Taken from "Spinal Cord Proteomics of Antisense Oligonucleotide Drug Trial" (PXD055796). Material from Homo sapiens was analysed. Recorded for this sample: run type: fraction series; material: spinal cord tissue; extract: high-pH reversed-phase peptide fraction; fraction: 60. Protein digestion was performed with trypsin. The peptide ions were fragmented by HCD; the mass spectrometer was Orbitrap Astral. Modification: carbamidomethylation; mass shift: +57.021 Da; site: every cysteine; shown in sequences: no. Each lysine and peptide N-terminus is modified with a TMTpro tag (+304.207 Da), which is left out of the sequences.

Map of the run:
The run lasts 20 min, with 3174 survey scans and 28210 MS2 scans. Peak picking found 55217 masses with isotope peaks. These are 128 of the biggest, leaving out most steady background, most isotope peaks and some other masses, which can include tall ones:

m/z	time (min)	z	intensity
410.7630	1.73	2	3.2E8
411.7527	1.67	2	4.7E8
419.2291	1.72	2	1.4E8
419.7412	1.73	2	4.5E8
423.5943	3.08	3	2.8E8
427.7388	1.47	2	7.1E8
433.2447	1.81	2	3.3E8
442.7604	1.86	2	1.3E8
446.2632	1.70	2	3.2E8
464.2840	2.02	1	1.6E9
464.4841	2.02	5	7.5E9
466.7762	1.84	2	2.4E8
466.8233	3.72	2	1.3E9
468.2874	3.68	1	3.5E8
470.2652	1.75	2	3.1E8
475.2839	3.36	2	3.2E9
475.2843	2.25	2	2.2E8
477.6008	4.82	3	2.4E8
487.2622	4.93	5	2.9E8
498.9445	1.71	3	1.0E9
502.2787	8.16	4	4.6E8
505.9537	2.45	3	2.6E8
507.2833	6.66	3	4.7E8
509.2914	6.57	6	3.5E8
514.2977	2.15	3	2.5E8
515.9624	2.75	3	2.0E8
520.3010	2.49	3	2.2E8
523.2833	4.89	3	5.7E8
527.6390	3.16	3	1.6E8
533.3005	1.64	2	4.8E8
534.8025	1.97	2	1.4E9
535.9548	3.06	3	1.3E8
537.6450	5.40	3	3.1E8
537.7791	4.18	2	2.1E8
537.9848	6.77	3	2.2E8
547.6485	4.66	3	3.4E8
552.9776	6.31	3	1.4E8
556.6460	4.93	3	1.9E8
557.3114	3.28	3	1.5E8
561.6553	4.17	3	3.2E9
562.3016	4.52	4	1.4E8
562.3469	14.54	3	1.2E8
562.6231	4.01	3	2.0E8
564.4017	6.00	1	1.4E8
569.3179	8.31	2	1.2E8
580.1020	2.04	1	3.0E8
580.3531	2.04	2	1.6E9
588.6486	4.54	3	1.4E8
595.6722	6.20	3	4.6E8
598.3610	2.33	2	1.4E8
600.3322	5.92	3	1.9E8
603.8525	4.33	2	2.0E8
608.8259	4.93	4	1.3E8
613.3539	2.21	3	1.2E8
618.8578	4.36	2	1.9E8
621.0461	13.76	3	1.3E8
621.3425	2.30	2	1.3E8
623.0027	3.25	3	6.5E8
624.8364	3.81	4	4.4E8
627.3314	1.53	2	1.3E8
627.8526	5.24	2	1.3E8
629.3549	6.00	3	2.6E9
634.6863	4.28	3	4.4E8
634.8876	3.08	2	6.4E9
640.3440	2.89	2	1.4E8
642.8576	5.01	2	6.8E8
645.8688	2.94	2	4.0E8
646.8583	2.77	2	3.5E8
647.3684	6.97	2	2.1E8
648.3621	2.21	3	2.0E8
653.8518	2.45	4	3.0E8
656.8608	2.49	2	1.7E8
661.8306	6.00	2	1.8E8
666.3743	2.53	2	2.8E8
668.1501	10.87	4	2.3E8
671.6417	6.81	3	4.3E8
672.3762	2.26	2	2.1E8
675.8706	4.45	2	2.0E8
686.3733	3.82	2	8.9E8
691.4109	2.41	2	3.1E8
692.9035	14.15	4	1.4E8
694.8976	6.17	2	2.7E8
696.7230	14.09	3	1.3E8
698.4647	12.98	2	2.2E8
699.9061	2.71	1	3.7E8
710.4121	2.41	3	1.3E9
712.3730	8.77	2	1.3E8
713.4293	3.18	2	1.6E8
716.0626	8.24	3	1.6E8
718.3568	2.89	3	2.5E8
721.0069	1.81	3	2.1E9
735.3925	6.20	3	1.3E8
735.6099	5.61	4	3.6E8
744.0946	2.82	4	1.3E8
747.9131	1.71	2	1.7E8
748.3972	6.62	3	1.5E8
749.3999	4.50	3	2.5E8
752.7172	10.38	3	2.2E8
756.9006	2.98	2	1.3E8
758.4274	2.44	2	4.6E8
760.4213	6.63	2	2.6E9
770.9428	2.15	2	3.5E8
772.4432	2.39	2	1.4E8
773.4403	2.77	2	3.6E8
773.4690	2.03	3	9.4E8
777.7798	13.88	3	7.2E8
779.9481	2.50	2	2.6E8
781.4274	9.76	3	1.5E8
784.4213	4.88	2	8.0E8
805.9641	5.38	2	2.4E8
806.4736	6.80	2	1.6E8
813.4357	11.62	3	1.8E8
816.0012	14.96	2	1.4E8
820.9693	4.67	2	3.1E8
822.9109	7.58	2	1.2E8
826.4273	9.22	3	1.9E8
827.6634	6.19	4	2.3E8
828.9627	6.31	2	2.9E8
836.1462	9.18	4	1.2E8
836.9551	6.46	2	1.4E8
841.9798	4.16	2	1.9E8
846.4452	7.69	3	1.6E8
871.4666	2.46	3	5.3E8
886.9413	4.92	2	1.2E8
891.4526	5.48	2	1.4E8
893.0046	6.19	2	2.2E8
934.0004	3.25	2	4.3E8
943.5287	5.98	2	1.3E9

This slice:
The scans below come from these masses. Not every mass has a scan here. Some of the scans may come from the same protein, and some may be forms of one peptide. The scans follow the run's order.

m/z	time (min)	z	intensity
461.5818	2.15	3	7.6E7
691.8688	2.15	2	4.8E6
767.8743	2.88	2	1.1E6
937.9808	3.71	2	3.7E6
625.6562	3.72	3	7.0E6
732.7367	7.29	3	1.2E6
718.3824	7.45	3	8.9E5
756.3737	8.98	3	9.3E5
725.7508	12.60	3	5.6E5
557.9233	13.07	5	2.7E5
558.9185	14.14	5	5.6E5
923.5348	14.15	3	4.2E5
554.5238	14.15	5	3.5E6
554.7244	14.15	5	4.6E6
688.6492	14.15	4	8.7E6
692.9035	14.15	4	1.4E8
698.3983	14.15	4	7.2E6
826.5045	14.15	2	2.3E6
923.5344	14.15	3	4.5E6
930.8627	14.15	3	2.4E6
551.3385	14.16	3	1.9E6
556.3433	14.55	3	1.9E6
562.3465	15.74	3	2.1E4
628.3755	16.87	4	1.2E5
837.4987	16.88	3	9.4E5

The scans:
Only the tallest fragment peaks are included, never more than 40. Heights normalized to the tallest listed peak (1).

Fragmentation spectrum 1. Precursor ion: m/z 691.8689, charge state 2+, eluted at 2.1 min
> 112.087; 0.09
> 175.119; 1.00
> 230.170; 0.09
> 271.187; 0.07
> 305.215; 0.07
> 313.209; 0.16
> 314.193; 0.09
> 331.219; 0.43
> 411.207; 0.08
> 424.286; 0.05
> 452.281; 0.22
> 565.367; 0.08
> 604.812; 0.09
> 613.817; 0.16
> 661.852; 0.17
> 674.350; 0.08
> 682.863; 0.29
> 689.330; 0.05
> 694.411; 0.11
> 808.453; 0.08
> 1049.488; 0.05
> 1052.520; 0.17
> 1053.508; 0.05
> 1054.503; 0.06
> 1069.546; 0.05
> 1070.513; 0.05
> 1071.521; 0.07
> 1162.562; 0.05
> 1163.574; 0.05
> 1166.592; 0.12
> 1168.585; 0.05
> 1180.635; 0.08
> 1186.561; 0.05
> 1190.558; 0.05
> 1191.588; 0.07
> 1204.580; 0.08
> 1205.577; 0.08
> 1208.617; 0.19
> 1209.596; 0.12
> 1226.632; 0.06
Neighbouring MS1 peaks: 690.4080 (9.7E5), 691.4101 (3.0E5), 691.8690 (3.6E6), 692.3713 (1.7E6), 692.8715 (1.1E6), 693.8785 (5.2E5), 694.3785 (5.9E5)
Peak assignments: 175.119 = y1 +R, 331.219 = y2 +R, 689.330 = y5 +NED, 452.281 = b1 +F, 565.367 = b2 +L, 694.411 = b3 +E, 808.453 = b4 +N, 1052.520 = b6 +ED, 1208.617 = b7 +R, 604.812 = b7++, 313.209 = y2-H2O, 314.193 = y2-NH3, 1191.588 = b7-NH3, 424.286 = a1, 682.863 = precursor-H2O++, 112.087 = Imm-R-NH3, 305.215 = cleaved tag
Possible identities:
  FLENEDRR (prob. 99%)
Protein: Alpha-1-antitrypsin (SERPINA1, P01009)

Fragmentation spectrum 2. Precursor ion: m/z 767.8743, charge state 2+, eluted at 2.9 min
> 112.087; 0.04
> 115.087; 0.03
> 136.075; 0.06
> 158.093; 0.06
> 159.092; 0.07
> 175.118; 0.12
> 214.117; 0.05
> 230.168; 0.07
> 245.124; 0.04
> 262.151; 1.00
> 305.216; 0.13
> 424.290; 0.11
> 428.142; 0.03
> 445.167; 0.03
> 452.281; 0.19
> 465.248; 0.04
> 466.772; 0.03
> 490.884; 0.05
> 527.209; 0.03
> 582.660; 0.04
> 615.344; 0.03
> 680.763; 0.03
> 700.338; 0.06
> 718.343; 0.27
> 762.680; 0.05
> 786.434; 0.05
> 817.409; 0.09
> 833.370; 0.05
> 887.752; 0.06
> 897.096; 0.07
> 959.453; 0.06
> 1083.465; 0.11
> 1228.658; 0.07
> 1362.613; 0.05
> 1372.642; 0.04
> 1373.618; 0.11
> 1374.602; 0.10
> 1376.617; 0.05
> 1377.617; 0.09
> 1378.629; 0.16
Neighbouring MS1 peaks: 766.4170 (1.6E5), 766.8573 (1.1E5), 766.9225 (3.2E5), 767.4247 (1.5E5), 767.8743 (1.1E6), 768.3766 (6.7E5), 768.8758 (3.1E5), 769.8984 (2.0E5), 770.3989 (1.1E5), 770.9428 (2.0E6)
Peak assignments: 175.118 = y1 +R, 262.151 = y2 +S, 718.343 = y6, 833.370 = y7 +D, 1083.465 = y9 +YS, 452.281 = b1 +F, 615.344 = b2 +Y, 817.409 = b4 +SD, 158.093 = y1-NH3, 245.124 = y2-NH3, 700.338 = y6-H2O, 424.290 = a1, 214.117 = int. NV, 445.167 = int. SDQN, 112.087 = Imm-R-NH3, 136.075 = Imm-Y
Possible identities:
  FYSDQNVDSR (prob. 99%)
Protein: Talin-1 (TLN1, Q9Y490) (or a close relative)

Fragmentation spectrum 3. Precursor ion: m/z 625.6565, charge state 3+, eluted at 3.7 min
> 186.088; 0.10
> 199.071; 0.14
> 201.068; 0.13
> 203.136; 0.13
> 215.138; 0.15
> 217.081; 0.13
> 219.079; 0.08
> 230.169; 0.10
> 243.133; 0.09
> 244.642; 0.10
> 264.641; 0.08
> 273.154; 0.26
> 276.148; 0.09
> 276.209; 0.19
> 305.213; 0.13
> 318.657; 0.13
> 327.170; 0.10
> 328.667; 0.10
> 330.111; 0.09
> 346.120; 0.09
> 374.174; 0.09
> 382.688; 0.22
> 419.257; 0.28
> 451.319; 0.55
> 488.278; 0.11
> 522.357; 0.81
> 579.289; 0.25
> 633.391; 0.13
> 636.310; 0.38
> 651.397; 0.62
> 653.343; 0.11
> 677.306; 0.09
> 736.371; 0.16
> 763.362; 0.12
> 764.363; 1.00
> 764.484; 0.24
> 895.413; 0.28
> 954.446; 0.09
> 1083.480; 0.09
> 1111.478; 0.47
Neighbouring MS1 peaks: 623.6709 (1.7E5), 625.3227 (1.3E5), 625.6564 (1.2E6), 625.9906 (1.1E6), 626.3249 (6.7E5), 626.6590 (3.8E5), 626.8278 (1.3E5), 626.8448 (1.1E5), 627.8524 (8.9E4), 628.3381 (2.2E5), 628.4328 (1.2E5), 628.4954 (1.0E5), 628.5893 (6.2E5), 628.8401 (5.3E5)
Peak assignments: 451.319 = y1 +K, 522.357 = y2 +A, 651.397 = y3 +E, 764.484 = y4 +I, 419.257 = b1 +N, 579.289 = b2 +C, 636.310 = b3 +G, 764.363 = b4 +Q, 895.413 = b5 +M, 1111.478 = b7 +SE, 633.391 = y3-H2O, 736.371 = a4, 1083.480 = a7, 186.088 = int. GQ, 199.071 = int. SE-H2O, 201.068 = int. MS-H2O, 215.138 = int. EI-CO, 217.081 = int. SE, 219.079 = int. MS, 243.133 = int. EI, 346.120 = int. CGQ, 305.213 = cleaved tag
Possible identities:
  NCGQMSEIEAK (prob. 99%)
Protein: Talin-1 (TLN1, Q9Y490)

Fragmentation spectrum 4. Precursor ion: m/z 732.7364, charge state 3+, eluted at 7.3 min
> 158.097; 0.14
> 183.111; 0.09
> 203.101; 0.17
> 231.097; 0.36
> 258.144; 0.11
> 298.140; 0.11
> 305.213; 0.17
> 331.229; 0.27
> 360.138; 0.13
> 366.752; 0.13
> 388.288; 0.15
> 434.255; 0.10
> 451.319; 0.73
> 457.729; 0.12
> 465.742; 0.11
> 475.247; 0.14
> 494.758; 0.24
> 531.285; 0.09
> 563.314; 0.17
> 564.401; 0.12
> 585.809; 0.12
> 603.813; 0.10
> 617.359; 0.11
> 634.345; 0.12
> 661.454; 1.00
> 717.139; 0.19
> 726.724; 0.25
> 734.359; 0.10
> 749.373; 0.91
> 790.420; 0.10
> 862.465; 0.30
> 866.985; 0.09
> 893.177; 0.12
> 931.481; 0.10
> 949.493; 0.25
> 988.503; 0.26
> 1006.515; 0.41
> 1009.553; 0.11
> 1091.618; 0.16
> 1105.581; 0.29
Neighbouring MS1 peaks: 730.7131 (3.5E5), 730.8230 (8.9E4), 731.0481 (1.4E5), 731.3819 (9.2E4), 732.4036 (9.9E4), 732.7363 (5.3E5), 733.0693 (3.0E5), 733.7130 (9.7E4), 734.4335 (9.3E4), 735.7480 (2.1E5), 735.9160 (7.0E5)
Peak assignments: 451.319 = y1 +K, 564.401 = y2 +L, 661.454 = y3 +P, 331.229 = y3++, 366.752 = y4++ +A, 1091.618 = y7 +TEE, 563.314 = b3 +SNG, 634.345 = b4 +A, 749.373 = b5 +D, 862.465 = b6 +L, 949.493 = b7 +S, 1006.515 = b8 +G, 1105.581 = b9 +V, 931.481 = b7-H2O, 988.503 = b8-H2O, 726.724 = precursor-H2O+++, 203.101 = int. TE-CO, 231.097 = int. TE, 258.144 = int. LSG, 298.140 = int. EAP, 360.138 = int. TEE, 305.213 = cleaved tag
Possible identities:
  SNGADLSGVTEEAPLK (prob. 99%)
Protein: Alpha-1-antitrypsin (SERPINA1, P01009)

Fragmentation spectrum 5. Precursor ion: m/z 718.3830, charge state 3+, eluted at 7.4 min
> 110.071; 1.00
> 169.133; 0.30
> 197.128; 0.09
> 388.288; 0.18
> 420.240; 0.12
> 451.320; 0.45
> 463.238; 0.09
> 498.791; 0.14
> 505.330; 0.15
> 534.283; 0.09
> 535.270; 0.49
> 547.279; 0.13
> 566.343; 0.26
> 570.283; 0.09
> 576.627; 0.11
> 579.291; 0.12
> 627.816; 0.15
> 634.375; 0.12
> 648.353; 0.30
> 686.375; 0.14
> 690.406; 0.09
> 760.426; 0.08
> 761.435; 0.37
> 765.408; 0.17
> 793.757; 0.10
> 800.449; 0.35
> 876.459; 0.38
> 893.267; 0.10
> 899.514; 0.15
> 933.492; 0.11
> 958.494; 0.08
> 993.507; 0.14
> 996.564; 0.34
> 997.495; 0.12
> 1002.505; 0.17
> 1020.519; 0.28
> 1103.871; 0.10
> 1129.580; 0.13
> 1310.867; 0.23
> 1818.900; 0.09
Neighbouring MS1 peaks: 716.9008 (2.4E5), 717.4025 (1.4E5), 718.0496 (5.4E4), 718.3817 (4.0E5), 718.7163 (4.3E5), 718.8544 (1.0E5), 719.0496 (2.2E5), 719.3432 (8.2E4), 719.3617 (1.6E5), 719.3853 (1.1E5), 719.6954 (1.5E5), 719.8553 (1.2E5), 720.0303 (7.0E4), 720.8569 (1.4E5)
Peak assignments: 451.320 = y1 +K, 566.343 = y2 +D, 800.449 = y4 +SF, 899.514 = y5 +V, 996.564 = y6 +P, 498.791 = y6++, 420.240 = b1 +D, 535.270 = b2 +D, 648.353 = b3 +I, 761.435 = b4 +L, 876.459 = b5 +N[+0.9840], 933.492 = b6 +G, 1020.519 = b7 +S, 579.291 = b8++ +H, 627.816 = b9++ +P, 1002.505 = b7-H2O, 570.283 = b8-H2O++, 169.133 = int. PV-CO, 197.128 = int. PV, 110.071 = Imm-H
Possible identities:
  DDILN[+0.9840]GSHPVSFDK (prob. 99%)
Protein: Talin-1 (TLN1, Q9Y490)

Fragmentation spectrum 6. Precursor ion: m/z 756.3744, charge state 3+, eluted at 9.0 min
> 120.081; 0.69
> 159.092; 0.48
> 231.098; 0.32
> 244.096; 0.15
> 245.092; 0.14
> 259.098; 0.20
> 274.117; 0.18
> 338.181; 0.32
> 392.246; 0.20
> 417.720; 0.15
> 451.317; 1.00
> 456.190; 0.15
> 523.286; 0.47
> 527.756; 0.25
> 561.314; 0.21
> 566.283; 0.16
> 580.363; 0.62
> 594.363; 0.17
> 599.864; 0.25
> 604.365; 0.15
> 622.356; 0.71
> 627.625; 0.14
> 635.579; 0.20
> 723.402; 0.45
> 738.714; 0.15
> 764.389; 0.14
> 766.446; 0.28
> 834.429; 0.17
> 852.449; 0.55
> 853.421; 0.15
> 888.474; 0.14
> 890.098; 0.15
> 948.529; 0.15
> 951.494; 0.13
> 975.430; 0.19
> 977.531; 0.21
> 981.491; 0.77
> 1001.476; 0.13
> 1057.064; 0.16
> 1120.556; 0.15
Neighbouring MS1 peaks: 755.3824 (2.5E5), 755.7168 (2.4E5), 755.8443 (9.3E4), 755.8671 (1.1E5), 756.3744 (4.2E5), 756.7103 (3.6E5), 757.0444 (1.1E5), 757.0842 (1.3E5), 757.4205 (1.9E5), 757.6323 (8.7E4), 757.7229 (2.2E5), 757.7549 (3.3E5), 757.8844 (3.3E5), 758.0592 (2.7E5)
Peak assignments: 451.317 = y1 +K, 580.363 = y2 +E, 766.446 = y3 +W, 392.246 = b1 +S, 523.286 = b2 +M, 622.356 = b3 +V, 723.402 = b4 +T, 852.449 = b5 +E, 981.491 = b6 +E, 834.429 = b5-H2O, 594.363 = a3, 231.098 = int. TE, 120.081 = Imm-F, 159.092 = Imm-W
Possible identities:
  SMVTEEFNGSDWEK (prob. 99%)
Protein: Centromere protein V (CENPV, Q7Z7K6)

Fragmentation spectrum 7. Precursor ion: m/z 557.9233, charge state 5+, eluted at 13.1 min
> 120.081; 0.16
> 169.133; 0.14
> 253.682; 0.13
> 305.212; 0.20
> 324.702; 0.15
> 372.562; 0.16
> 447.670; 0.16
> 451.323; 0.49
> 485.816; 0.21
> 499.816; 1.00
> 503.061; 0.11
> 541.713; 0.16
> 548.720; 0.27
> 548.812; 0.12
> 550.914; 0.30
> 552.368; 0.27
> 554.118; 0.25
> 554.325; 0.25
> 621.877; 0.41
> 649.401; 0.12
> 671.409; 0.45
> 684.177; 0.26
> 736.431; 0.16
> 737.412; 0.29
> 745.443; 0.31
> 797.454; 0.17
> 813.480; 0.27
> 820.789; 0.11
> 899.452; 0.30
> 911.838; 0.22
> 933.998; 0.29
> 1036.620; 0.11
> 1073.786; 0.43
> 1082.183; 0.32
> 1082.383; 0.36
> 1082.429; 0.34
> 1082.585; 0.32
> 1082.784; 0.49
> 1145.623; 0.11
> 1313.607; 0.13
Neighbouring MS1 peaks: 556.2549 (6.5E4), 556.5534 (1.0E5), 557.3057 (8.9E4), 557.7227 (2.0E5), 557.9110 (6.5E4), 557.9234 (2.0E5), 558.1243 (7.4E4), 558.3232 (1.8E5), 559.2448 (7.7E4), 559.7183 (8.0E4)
Peak assignments: 451.323 = y1 +K, 552.368 = y2 +T, 499.816 = b3++ +FNK, 621.877 = b5++ +PF, 671.409 = b6++ +V, 324.702 = y3-H2O++, 736.431 = b7-NH3++, 554.118 = precursor-H2O^5, 554.325 = precursor-NH3^5, 120.081 = Imm-F, 305.212 = cleaved tag
Possible identities:
  FNKPFVFLM[+15.9949]IEQNTK picked at isotope +1 (prob. 75%)
Protein: Alpha-1-antitrypsin (SERPINA1, P01009), if the peptide is right

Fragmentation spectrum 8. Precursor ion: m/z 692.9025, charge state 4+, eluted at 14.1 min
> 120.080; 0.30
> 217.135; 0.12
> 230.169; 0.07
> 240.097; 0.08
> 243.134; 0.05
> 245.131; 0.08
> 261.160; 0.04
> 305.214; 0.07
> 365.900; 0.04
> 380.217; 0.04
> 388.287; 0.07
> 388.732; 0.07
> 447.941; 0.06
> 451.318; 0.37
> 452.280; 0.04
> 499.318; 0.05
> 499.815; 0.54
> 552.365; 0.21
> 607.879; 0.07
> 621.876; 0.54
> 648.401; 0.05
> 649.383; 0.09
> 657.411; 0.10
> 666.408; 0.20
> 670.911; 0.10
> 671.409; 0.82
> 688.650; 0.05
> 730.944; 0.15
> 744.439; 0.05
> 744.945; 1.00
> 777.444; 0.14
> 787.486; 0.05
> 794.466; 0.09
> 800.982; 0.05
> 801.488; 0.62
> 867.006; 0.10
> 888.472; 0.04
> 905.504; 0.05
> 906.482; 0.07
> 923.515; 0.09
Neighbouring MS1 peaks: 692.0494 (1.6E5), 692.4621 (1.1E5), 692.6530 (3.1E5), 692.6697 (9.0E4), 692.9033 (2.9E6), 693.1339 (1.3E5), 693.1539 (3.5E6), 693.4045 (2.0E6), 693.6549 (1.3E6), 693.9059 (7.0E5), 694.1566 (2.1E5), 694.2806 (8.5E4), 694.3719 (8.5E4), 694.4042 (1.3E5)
Peak assignments: 451.318 = y1 +K, 552.365 = y2 +T, 666.408 = y3 +N, 794.466 = y4 +Q, 923.515 = y5 +E, 452.280 = b1 +F, 499.815 = b3++ +NK, 621.876 = b5++ +PF, 671.409 = b6++ +V, 744.945 = b7++ +F, 801.488 = b8++ +L, 867.006 = b9++ +M, 648.401 = y3-H2O, 649.383 = y3-NH3, 777.444 = y4-NH3, 388.732 = y4-H2O++, 905.504 = y5-H2O, 906.482 = y5-NH3, 688.650 = precursor-NH3++++, 217.135 = int. LM-CO, 243.134 = int. IE, 245.131 = int. LM, 261.160 = int. FL, 120.080 = Imm-F, 305.214 = cleaved tag
Possible identities:
  FNKPFVFLMIEQNTK (prob. 99%)
Protein: Alpha-1-antitrypsin (SERPINA1, P01009)

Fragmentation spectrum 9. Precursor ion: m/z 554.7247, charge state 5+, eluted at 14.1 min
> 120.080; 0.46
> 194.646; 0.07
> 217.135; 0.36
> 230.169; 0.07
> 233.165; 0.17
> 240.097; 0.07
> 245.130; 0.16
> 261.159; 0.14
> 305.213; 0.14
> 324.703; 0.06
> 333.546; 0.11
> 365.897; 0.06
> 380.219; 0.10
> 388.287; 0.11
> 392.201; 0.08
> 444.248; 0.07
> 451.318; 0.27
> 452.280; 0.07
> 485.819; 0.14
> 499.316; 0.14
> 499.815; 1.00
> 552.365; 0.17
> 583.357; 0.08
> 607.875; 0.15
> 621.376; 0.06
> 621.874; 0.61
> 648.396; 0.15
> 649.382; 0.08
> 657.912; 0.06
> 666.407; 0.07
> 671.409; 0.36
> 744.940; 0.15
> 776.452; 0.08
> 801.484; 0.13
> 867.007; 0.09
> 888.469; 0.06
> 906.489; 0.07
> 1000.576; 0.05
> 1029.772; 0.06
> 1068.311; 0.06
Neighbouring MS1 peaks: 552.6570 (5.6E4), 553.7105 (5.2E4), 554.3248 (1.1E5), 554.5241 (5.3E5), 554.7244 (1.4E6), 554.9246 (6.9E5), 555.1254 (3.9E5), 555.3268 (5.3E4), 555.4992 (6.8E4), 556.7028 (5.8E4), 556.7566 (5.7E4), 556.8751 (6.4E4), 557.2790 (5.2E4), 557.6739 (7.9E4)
Peak assignments: 451.318 = y1 +K, 552.365 = y2 +T, 666.407 = y3 +N, 452.280 = b1 +F, 499.815 = b3++ +NK, 621.874 = b5++ +PF, 671.409 = b6++ +V, 744.940 = b7++ +F, 801.484 = b8++ +L, 867.007 = b9++ +M, 648.396 = y3-H2O, 649.382 = y3-NH3, 324.703 = y3-H2O++, 776.452 = y4-H2O, 906.489 = y5-NH3, 217.135 = int. LM-CO, 233.165 = int. FL-CO, 245.130 = int. LM, 261.159 = int. FL, 392.201 = int. FLM, 120.080 = Imm-F, 305.213 = cleaved tag
Possible identities:
  FNKPFVFLMIEQNTK picked at isotope +1 (prob. 99%)
Protein: Alpha-1-antitrypsin (SERPINA1, P01009)

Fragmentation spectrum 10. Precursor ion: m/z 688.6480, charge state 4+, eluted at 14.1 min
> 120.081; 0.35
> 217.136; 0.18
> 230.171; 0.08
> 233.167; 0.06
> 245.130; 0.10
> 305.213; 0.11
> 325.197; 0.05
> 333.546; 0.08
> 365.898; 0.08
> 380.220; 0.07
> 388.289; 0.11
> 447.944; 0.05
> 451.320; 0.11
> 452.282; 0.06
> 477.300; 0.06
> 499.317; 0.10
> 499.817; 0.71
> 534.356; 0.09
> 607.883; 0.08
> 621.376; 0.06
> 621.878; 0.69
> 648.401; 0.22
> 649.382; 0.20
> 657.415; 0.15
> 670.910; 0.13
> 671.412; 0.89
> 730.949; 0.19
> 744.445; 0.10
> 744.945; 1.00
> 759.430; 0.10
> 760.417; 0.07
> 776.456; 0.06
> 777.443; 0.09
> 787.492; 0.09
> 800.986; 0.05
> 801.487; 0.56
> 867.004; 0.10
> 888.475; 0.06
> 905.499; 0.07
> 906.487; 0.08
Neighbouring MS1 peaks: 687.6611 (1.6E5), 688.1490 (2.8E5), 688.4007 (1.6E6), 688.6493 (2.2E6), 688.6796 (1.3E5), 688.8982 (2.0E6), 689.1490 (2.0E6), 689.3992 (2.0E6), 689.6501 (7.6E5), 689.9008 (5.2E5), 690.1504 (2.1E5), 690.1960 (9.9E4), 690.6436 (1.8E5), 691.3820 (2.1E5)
Against scan 8, this peptide measures about 17.02 Da lighter. Recurring here: scan 8's b1, b3++, b5++, b6++, b7++, b8++, b9++ and y1. Moved by the same mass: scan 8's y3 to 649.382, y4 to 777.443, y5 to 906.487.
Peak assignments: 451.320 = y1 +K, 649.382 = y3 +N[-17.0265]T, 325.197 = y3++, 777.443 = y4 +Q, 906.487 = y5 +E, 452.282 = b1 +F, 499.817 = b3++ +NK, 621.878 = b5++ +PF, 671.412 = b6++ +V, 744.945 = b7++ +F, 801.487 = b8++ +L, 867.004 = b9++ +M, 534.356 = y2-H2O, 759.430 = y4-H2O, 760.417 = y4-NH3, 380.220 = y4-H2O++, 888.475 = y5-H2O, 245.130 = int. PF, 120.081 = Imm-F, 305.213 = cleaved tag
Possible identities:
  FNKPFVFLMIEQN[-17.0265]TK (prob. 60%)
  FNKPFVFLMIEQ[-17.0265]NTK (prob. 15%)
Same sequence; the site is what is uncertain.
Protein: Alpha-1-antitrypsin (SERPINA1, P01009), if the peptide is right

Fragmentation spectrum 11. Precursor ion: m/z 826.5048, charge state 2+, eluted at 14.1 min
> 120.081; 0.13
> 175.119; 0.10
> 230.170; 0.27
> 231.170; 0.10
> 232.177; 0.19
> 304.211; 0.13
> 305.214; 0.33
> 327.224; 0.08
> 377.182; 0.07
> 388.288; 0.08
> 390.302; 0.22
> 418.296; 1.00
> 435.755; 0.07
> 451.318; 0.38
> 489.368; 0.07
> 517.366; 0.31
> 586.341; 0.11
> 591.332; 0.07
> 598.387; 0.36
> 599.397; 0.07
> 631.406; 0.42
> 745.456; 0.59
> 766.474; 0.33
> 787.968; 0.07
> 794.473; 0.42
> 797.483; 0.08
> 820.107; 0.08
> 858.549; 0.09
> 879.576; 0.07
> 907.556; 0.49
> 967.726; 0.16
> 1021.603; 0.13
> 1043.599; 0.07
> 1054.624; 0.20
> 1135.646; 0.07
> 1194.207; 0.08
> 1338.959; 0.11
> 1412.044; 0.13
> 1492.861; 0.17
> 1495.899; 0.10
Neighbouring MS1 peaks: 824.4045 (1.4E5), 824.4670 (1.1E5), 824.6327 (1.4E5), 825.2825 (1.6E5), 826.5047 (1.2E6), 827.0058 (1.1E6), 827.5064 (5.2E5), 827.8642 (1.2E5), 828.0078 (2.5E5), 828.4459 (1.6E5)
Peak assignments: 451.318 = y1 +K, 598.387 = y2 +F, 745.456 = y3 +F, 1021.603 = y5 +YI, 1135.646 = y6 +N, 418.296 = b1 +L, 517.366 = b2 +V, 631.406 = b3 +N, 794.473 = b4 +Y, 907.556 = b5 +I, 1054.624 = b6 +F, 390.302 = a1, 489.368 = a2, 766.474 = a4, 377.182 = int. VNY, 120.081 = Imm-F, 305.214 = cleaved tag
Possible identities:
  LVNYIFFK (prob. 99%)
Protein: Alpha-1-antitrypsin (SERPINA1, P01009) (or a close relative)

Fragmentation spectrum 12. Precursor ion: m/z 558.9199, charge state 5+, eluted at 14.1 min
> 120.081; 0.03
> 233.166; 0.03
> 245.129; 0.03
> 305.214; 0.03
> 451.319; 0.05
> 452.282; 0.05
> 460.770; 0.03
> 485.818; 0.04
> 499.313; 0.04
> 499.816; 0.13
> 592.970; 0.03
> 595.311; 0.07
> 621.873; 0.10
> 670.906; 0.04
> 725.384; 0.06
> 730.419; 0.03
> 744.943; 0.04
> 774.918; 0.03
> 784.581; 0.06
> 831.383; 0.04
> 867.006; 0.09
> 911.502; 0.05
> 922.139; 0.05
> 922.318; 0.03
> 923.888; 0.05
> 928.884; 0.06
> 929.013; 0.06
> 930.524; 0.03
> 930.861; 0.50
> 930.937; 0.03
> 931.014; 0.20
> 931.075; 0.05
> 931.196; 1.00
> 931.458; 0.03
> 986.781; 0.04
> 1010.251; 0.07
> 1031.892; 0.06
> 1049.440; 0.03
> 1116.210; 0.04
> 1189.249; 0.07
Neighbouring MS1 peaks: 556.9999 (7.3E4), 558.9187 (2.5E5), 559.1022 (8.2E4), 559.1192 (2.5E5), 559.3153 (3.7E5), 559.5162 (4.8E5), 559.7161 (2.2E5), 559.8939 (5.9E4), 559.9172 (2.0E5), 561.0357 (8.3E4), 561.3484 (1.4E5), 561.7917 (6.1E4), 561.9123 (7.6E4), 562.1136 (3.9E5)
Against scan 8, the neutral mass is about 21.98 Da heavier. Recurring here: scan 8's b1, b3++, b5++, b7++, b9++ and y1.
Peak assignments: 451.319 = y1 +K, 595.311 = y7++, 725.384 = y9++ +FL, 774.918 = y10++ +V, 452.282 = b1 +F, 499.816 = b3++ +NK, 621.873 = b5++ +PF, 744.943 = b7++ +VF, 867.006 = b9++ +LM, 930.861 = precursor+++, 120.081 = Imm-F, 305.214 = cleaved tag
Possible identities:
  FNKPFVFLMIEQNTK plus a sodium ion in place of a proton (+21.982 Da), site not determined (prob. 90%)
Protein: Alpha-1-antitrypsin (SERPINA1, P01009)

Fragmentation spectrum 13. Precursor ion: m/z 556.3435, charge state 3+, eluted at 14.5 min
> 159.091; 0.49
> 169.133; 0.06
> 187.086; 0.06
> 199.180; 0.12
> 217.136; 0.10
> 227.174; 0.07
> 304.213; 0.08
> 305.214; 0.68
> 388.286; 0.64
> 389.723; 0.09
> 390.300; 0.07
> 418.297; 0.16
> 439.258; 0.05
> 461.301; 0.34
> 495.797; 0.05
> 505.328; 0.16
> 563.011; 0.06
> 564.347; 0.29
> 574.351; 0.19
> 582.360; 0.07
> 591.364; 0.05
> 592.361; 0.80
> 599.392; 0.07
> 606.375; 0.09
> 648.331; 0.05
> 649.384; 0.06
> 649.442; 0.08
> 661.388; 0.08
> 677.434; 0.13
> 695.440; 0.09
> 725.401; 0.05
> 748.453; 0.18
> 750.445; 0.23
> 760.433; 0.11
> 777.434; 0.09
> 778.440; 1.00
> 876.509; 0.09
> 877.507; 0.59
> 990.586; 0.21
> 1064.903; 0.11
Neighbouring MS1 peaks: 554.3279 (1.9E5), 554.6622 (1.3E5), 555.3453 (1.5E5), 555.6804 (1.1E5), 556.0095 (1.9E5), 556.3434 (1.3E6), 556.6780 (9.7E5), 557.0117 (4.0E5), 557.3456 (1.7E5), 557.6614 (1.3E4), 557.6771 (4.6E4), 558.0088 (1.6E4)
Peak assignments: -
Possible identities: unidentified

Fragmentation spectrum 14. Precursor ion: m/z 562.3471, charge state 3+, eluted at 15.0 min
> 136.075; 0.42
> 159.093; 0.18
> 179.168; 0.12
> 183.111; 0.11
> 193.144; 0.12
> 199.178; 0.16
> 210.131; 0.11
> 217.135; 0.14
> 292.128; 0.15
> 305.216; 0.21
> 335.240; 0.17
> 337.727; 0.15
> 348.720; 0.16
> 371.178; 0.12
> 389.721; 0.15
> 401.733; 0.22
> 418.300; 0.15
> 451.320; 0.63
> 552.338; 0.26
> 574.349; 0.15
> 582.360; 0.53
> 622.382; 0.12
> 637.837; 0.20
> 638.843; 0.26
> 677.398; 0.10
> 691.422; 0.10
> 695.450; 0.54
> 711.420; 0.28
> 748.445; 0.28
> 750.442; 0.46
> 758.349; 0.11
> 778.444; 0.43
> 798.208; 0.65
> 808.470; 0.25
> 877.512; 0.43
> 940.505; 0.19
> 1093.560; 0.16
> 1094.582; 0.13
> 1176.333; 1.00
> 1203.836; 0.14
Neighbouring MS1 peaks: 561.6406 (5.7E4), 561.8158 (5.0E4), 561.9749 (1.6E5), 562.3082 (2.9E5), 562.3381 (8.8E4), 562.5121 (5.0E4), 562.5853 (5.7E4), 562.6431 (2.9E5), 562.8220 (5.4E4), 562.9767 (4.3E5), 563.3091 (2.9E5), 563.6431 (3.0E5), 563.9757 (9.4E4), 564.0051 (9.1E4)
Peak assignments: 451.320 = y1 +K, 582.360 = y2 +M, 695.450 = y3 +L, 418.300 = b1 +L, 778.444 = b4 +SSW, 877.512 = b5 +V, 574.349 = b3-H2O, 159.093 = Imm-W, 305.216 = cleaved tag
Possible identities:
  LSSWVLLMK (prob. 99%)
Protein: Alpha-1-antitrypsin (SERPINA1, P01009)

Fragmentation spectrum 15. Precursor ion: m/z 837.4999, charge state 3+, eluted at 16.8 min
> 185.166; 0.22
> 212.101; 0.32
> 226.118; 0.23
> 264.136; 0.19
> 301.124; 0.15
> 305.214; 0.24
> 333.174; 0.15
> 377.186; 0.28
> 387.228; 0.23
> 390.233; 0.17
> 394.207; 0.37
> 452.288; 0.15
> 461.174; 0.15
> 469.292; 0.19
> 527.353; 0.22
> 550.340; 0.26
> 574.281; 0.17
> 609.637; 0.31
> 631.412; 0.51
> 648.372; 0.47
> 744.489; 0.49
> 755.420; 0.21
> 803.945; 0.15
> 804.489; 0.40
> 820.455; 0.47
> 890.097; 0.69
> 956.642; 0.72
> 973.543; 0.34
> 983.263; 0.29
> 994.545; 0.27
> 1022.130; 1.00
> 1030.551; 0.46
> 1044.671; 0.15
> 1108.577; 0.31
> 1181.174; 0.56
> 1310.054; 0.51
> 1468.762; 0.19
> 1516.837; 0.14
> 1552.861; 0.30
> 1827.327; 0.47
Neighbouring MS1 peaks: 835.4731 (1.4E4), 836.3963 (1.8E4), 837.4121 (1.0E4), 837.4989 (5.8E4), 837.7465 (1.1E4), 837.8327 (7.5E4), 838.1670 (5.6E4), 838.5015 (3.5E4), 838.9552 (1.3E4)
Peak assignments: 648.372 = y6, 973.543 = y9 +PID, 1030.551 = y10 +G, 631.412 = b3 +VLN, 744.489 = b4 +L, 956.642 = b6 +VL, 305.214 = cleaved tag
Possible identities:
  VLNLVLPNLSLGPIDSSVLSR (prob. 90%)
Protein: Monoglyceride lipase (MGLL, Q99685)

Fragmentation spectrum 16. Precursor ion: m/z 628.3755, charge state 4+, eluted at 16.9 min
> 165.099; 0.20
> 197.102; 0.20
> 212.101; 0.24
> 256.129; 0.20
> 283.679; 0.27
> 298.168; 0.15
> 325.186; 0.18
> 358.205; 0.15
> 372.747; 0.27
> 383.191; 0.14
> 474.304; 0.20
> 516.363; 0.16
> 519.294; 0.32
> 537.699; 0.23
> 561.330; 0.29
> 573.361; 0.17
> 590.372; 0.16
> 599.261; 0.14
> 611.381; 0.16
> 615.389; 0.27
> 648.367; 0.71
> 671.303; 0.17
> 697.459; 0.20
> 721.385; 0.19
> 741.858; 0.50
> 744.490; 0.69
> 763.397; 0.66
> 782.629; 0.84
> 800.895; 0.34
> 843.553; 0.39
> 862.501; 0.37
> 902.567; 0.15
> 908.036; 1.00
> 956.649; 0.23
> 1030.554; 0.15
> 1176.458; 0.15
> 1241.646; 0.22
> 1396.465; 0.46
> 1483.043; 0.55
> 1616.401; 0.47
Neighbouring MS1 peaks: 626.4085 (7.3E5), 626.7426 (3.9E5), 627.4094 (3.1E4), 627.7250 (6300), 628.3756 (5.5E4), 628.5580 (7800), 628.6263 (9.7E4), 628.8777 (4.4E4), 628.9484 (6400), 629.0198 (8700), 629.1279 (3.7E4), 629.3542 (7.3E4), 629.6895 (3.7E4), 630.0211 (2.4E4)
Same neutral mass as scan 15, at another charge and at about the same time. Shared peaks include that scan's b4, b6, y6 and y10.
Peak assignments: 474.304 = y4, 561.330 = y5 +S, 648.367 = y6 +S, 763.397 = y7 +D, 1030.554 = y10 +GPI, 744.490 = b4, 843.553 = b5 +V, 956.649 = b6 +L, 358.205 = y3-NH3, 325.186 = int. LPN, 383.191 = int. GPID
Possible identities:
  VLNLVLPNLSLGPIDSSVLSR (prob. 90%)
Protein: Monoglyceride lipase (MGLL, Q99685)

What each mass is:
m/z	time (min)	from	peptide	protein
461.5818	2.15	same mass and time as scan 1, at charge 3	FLENEDRR	SERPINA1
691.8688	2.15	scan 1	FLENEDRR	SERPINA1
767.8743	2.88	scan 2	FYSDQNVDSR	TLN1 (or a close relative)
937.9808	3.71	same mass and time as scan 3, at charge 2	NCGQMSEIEAK	TLN1
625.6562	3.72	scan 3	NCGQMSEIEAK	TLN1
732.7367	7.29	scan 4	SNGADLSGVTEEAPLK	SERPINA1
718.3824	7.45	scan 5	DDILN[+0.9840]GSHPVSFDK	TLN1
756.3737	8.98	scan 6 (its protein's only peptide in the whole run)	SMVTEEFNGSDWEK	CENPV (rests on one peptide)
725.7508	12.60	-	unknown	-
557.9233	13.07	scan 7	FNKPFVFLM[+15.9949]IEQNTK picked at isotope +1 (uncertain)	SERPINA1, if the peptide is right
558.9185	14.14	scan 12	FNKPFVFLMIEQNTK and a sodium ion in place of a proton (+21.982 Da), position not fixed by the fragments	SERPINA1
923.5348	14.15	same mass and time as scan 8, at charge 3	FNKPFVFLMIEQNTK	SERPINA1
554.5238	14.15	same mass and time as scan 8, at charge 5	FNKPFVFLMIEQNTK	SERPINA1
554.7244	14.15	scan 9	FNKPFVFLMIEQNTK picked at isotope +1	SERPINA1
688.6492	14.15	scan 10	FNKPFVFLMIEQN[-17.0265]TK (uncertain)	SERPINA1, if the peptide is right
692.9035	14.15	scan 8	FNKPFVFLMIEQNTK	SERPINA1
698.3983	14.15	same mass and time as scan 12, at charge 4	FNKPFVFLMIEQNTK and a sodium ion in place of a proton (+21.982 Da), position not fixed by the fragments	SERPINA1
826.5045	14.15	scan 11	LVNYIFFK	SERPINA1 (or a close relative)
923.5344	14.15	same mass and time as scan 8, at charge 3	FNKPFVFLMIEQNTK	SERPINA1
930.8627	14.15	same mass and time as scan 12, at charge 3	FNKPFVFLMIEQNTK with a sodium ion in place of a proton (+21.982 Da) (unlocalised)	SERPINA1
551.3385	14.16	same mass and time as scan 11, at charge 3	LVNYIFFK	SERPINA1 (or a close relative)
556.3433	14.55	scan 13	unknown	-
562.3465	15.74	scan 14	LSSWVLLMK	SERPINA1
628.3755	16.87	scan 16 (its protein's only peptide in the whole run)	VLNLVLPNLSLGPIDSSVLSR	MGLL (rests on one peptide)
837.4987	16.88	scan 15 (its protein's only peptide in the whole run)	VLNLVLPNLSLGPIDSSVLSR	MGLL (rests on one peptide)

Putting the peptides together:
- Scans 1, 4, 8, 9, 11, 12 and 14: 5 peptides of Alpha-1-antitrypsin (SERPINA1, P01009). These scans cover residues 208-215, 259-267, 299-306, 337-352 and 390-404 of its 418 residues. 1 of the peptides could also come from a close relative. Scans 7 and 10 may belong here too.
- Scans 2, 3 and 5: 3 peptides of Talin-1 (TLN1, Q9Y490). These scans cover residues 198-207, 221-234 and 285-295 of its 2541 residues. 1 of the peptides could also come from a close relative.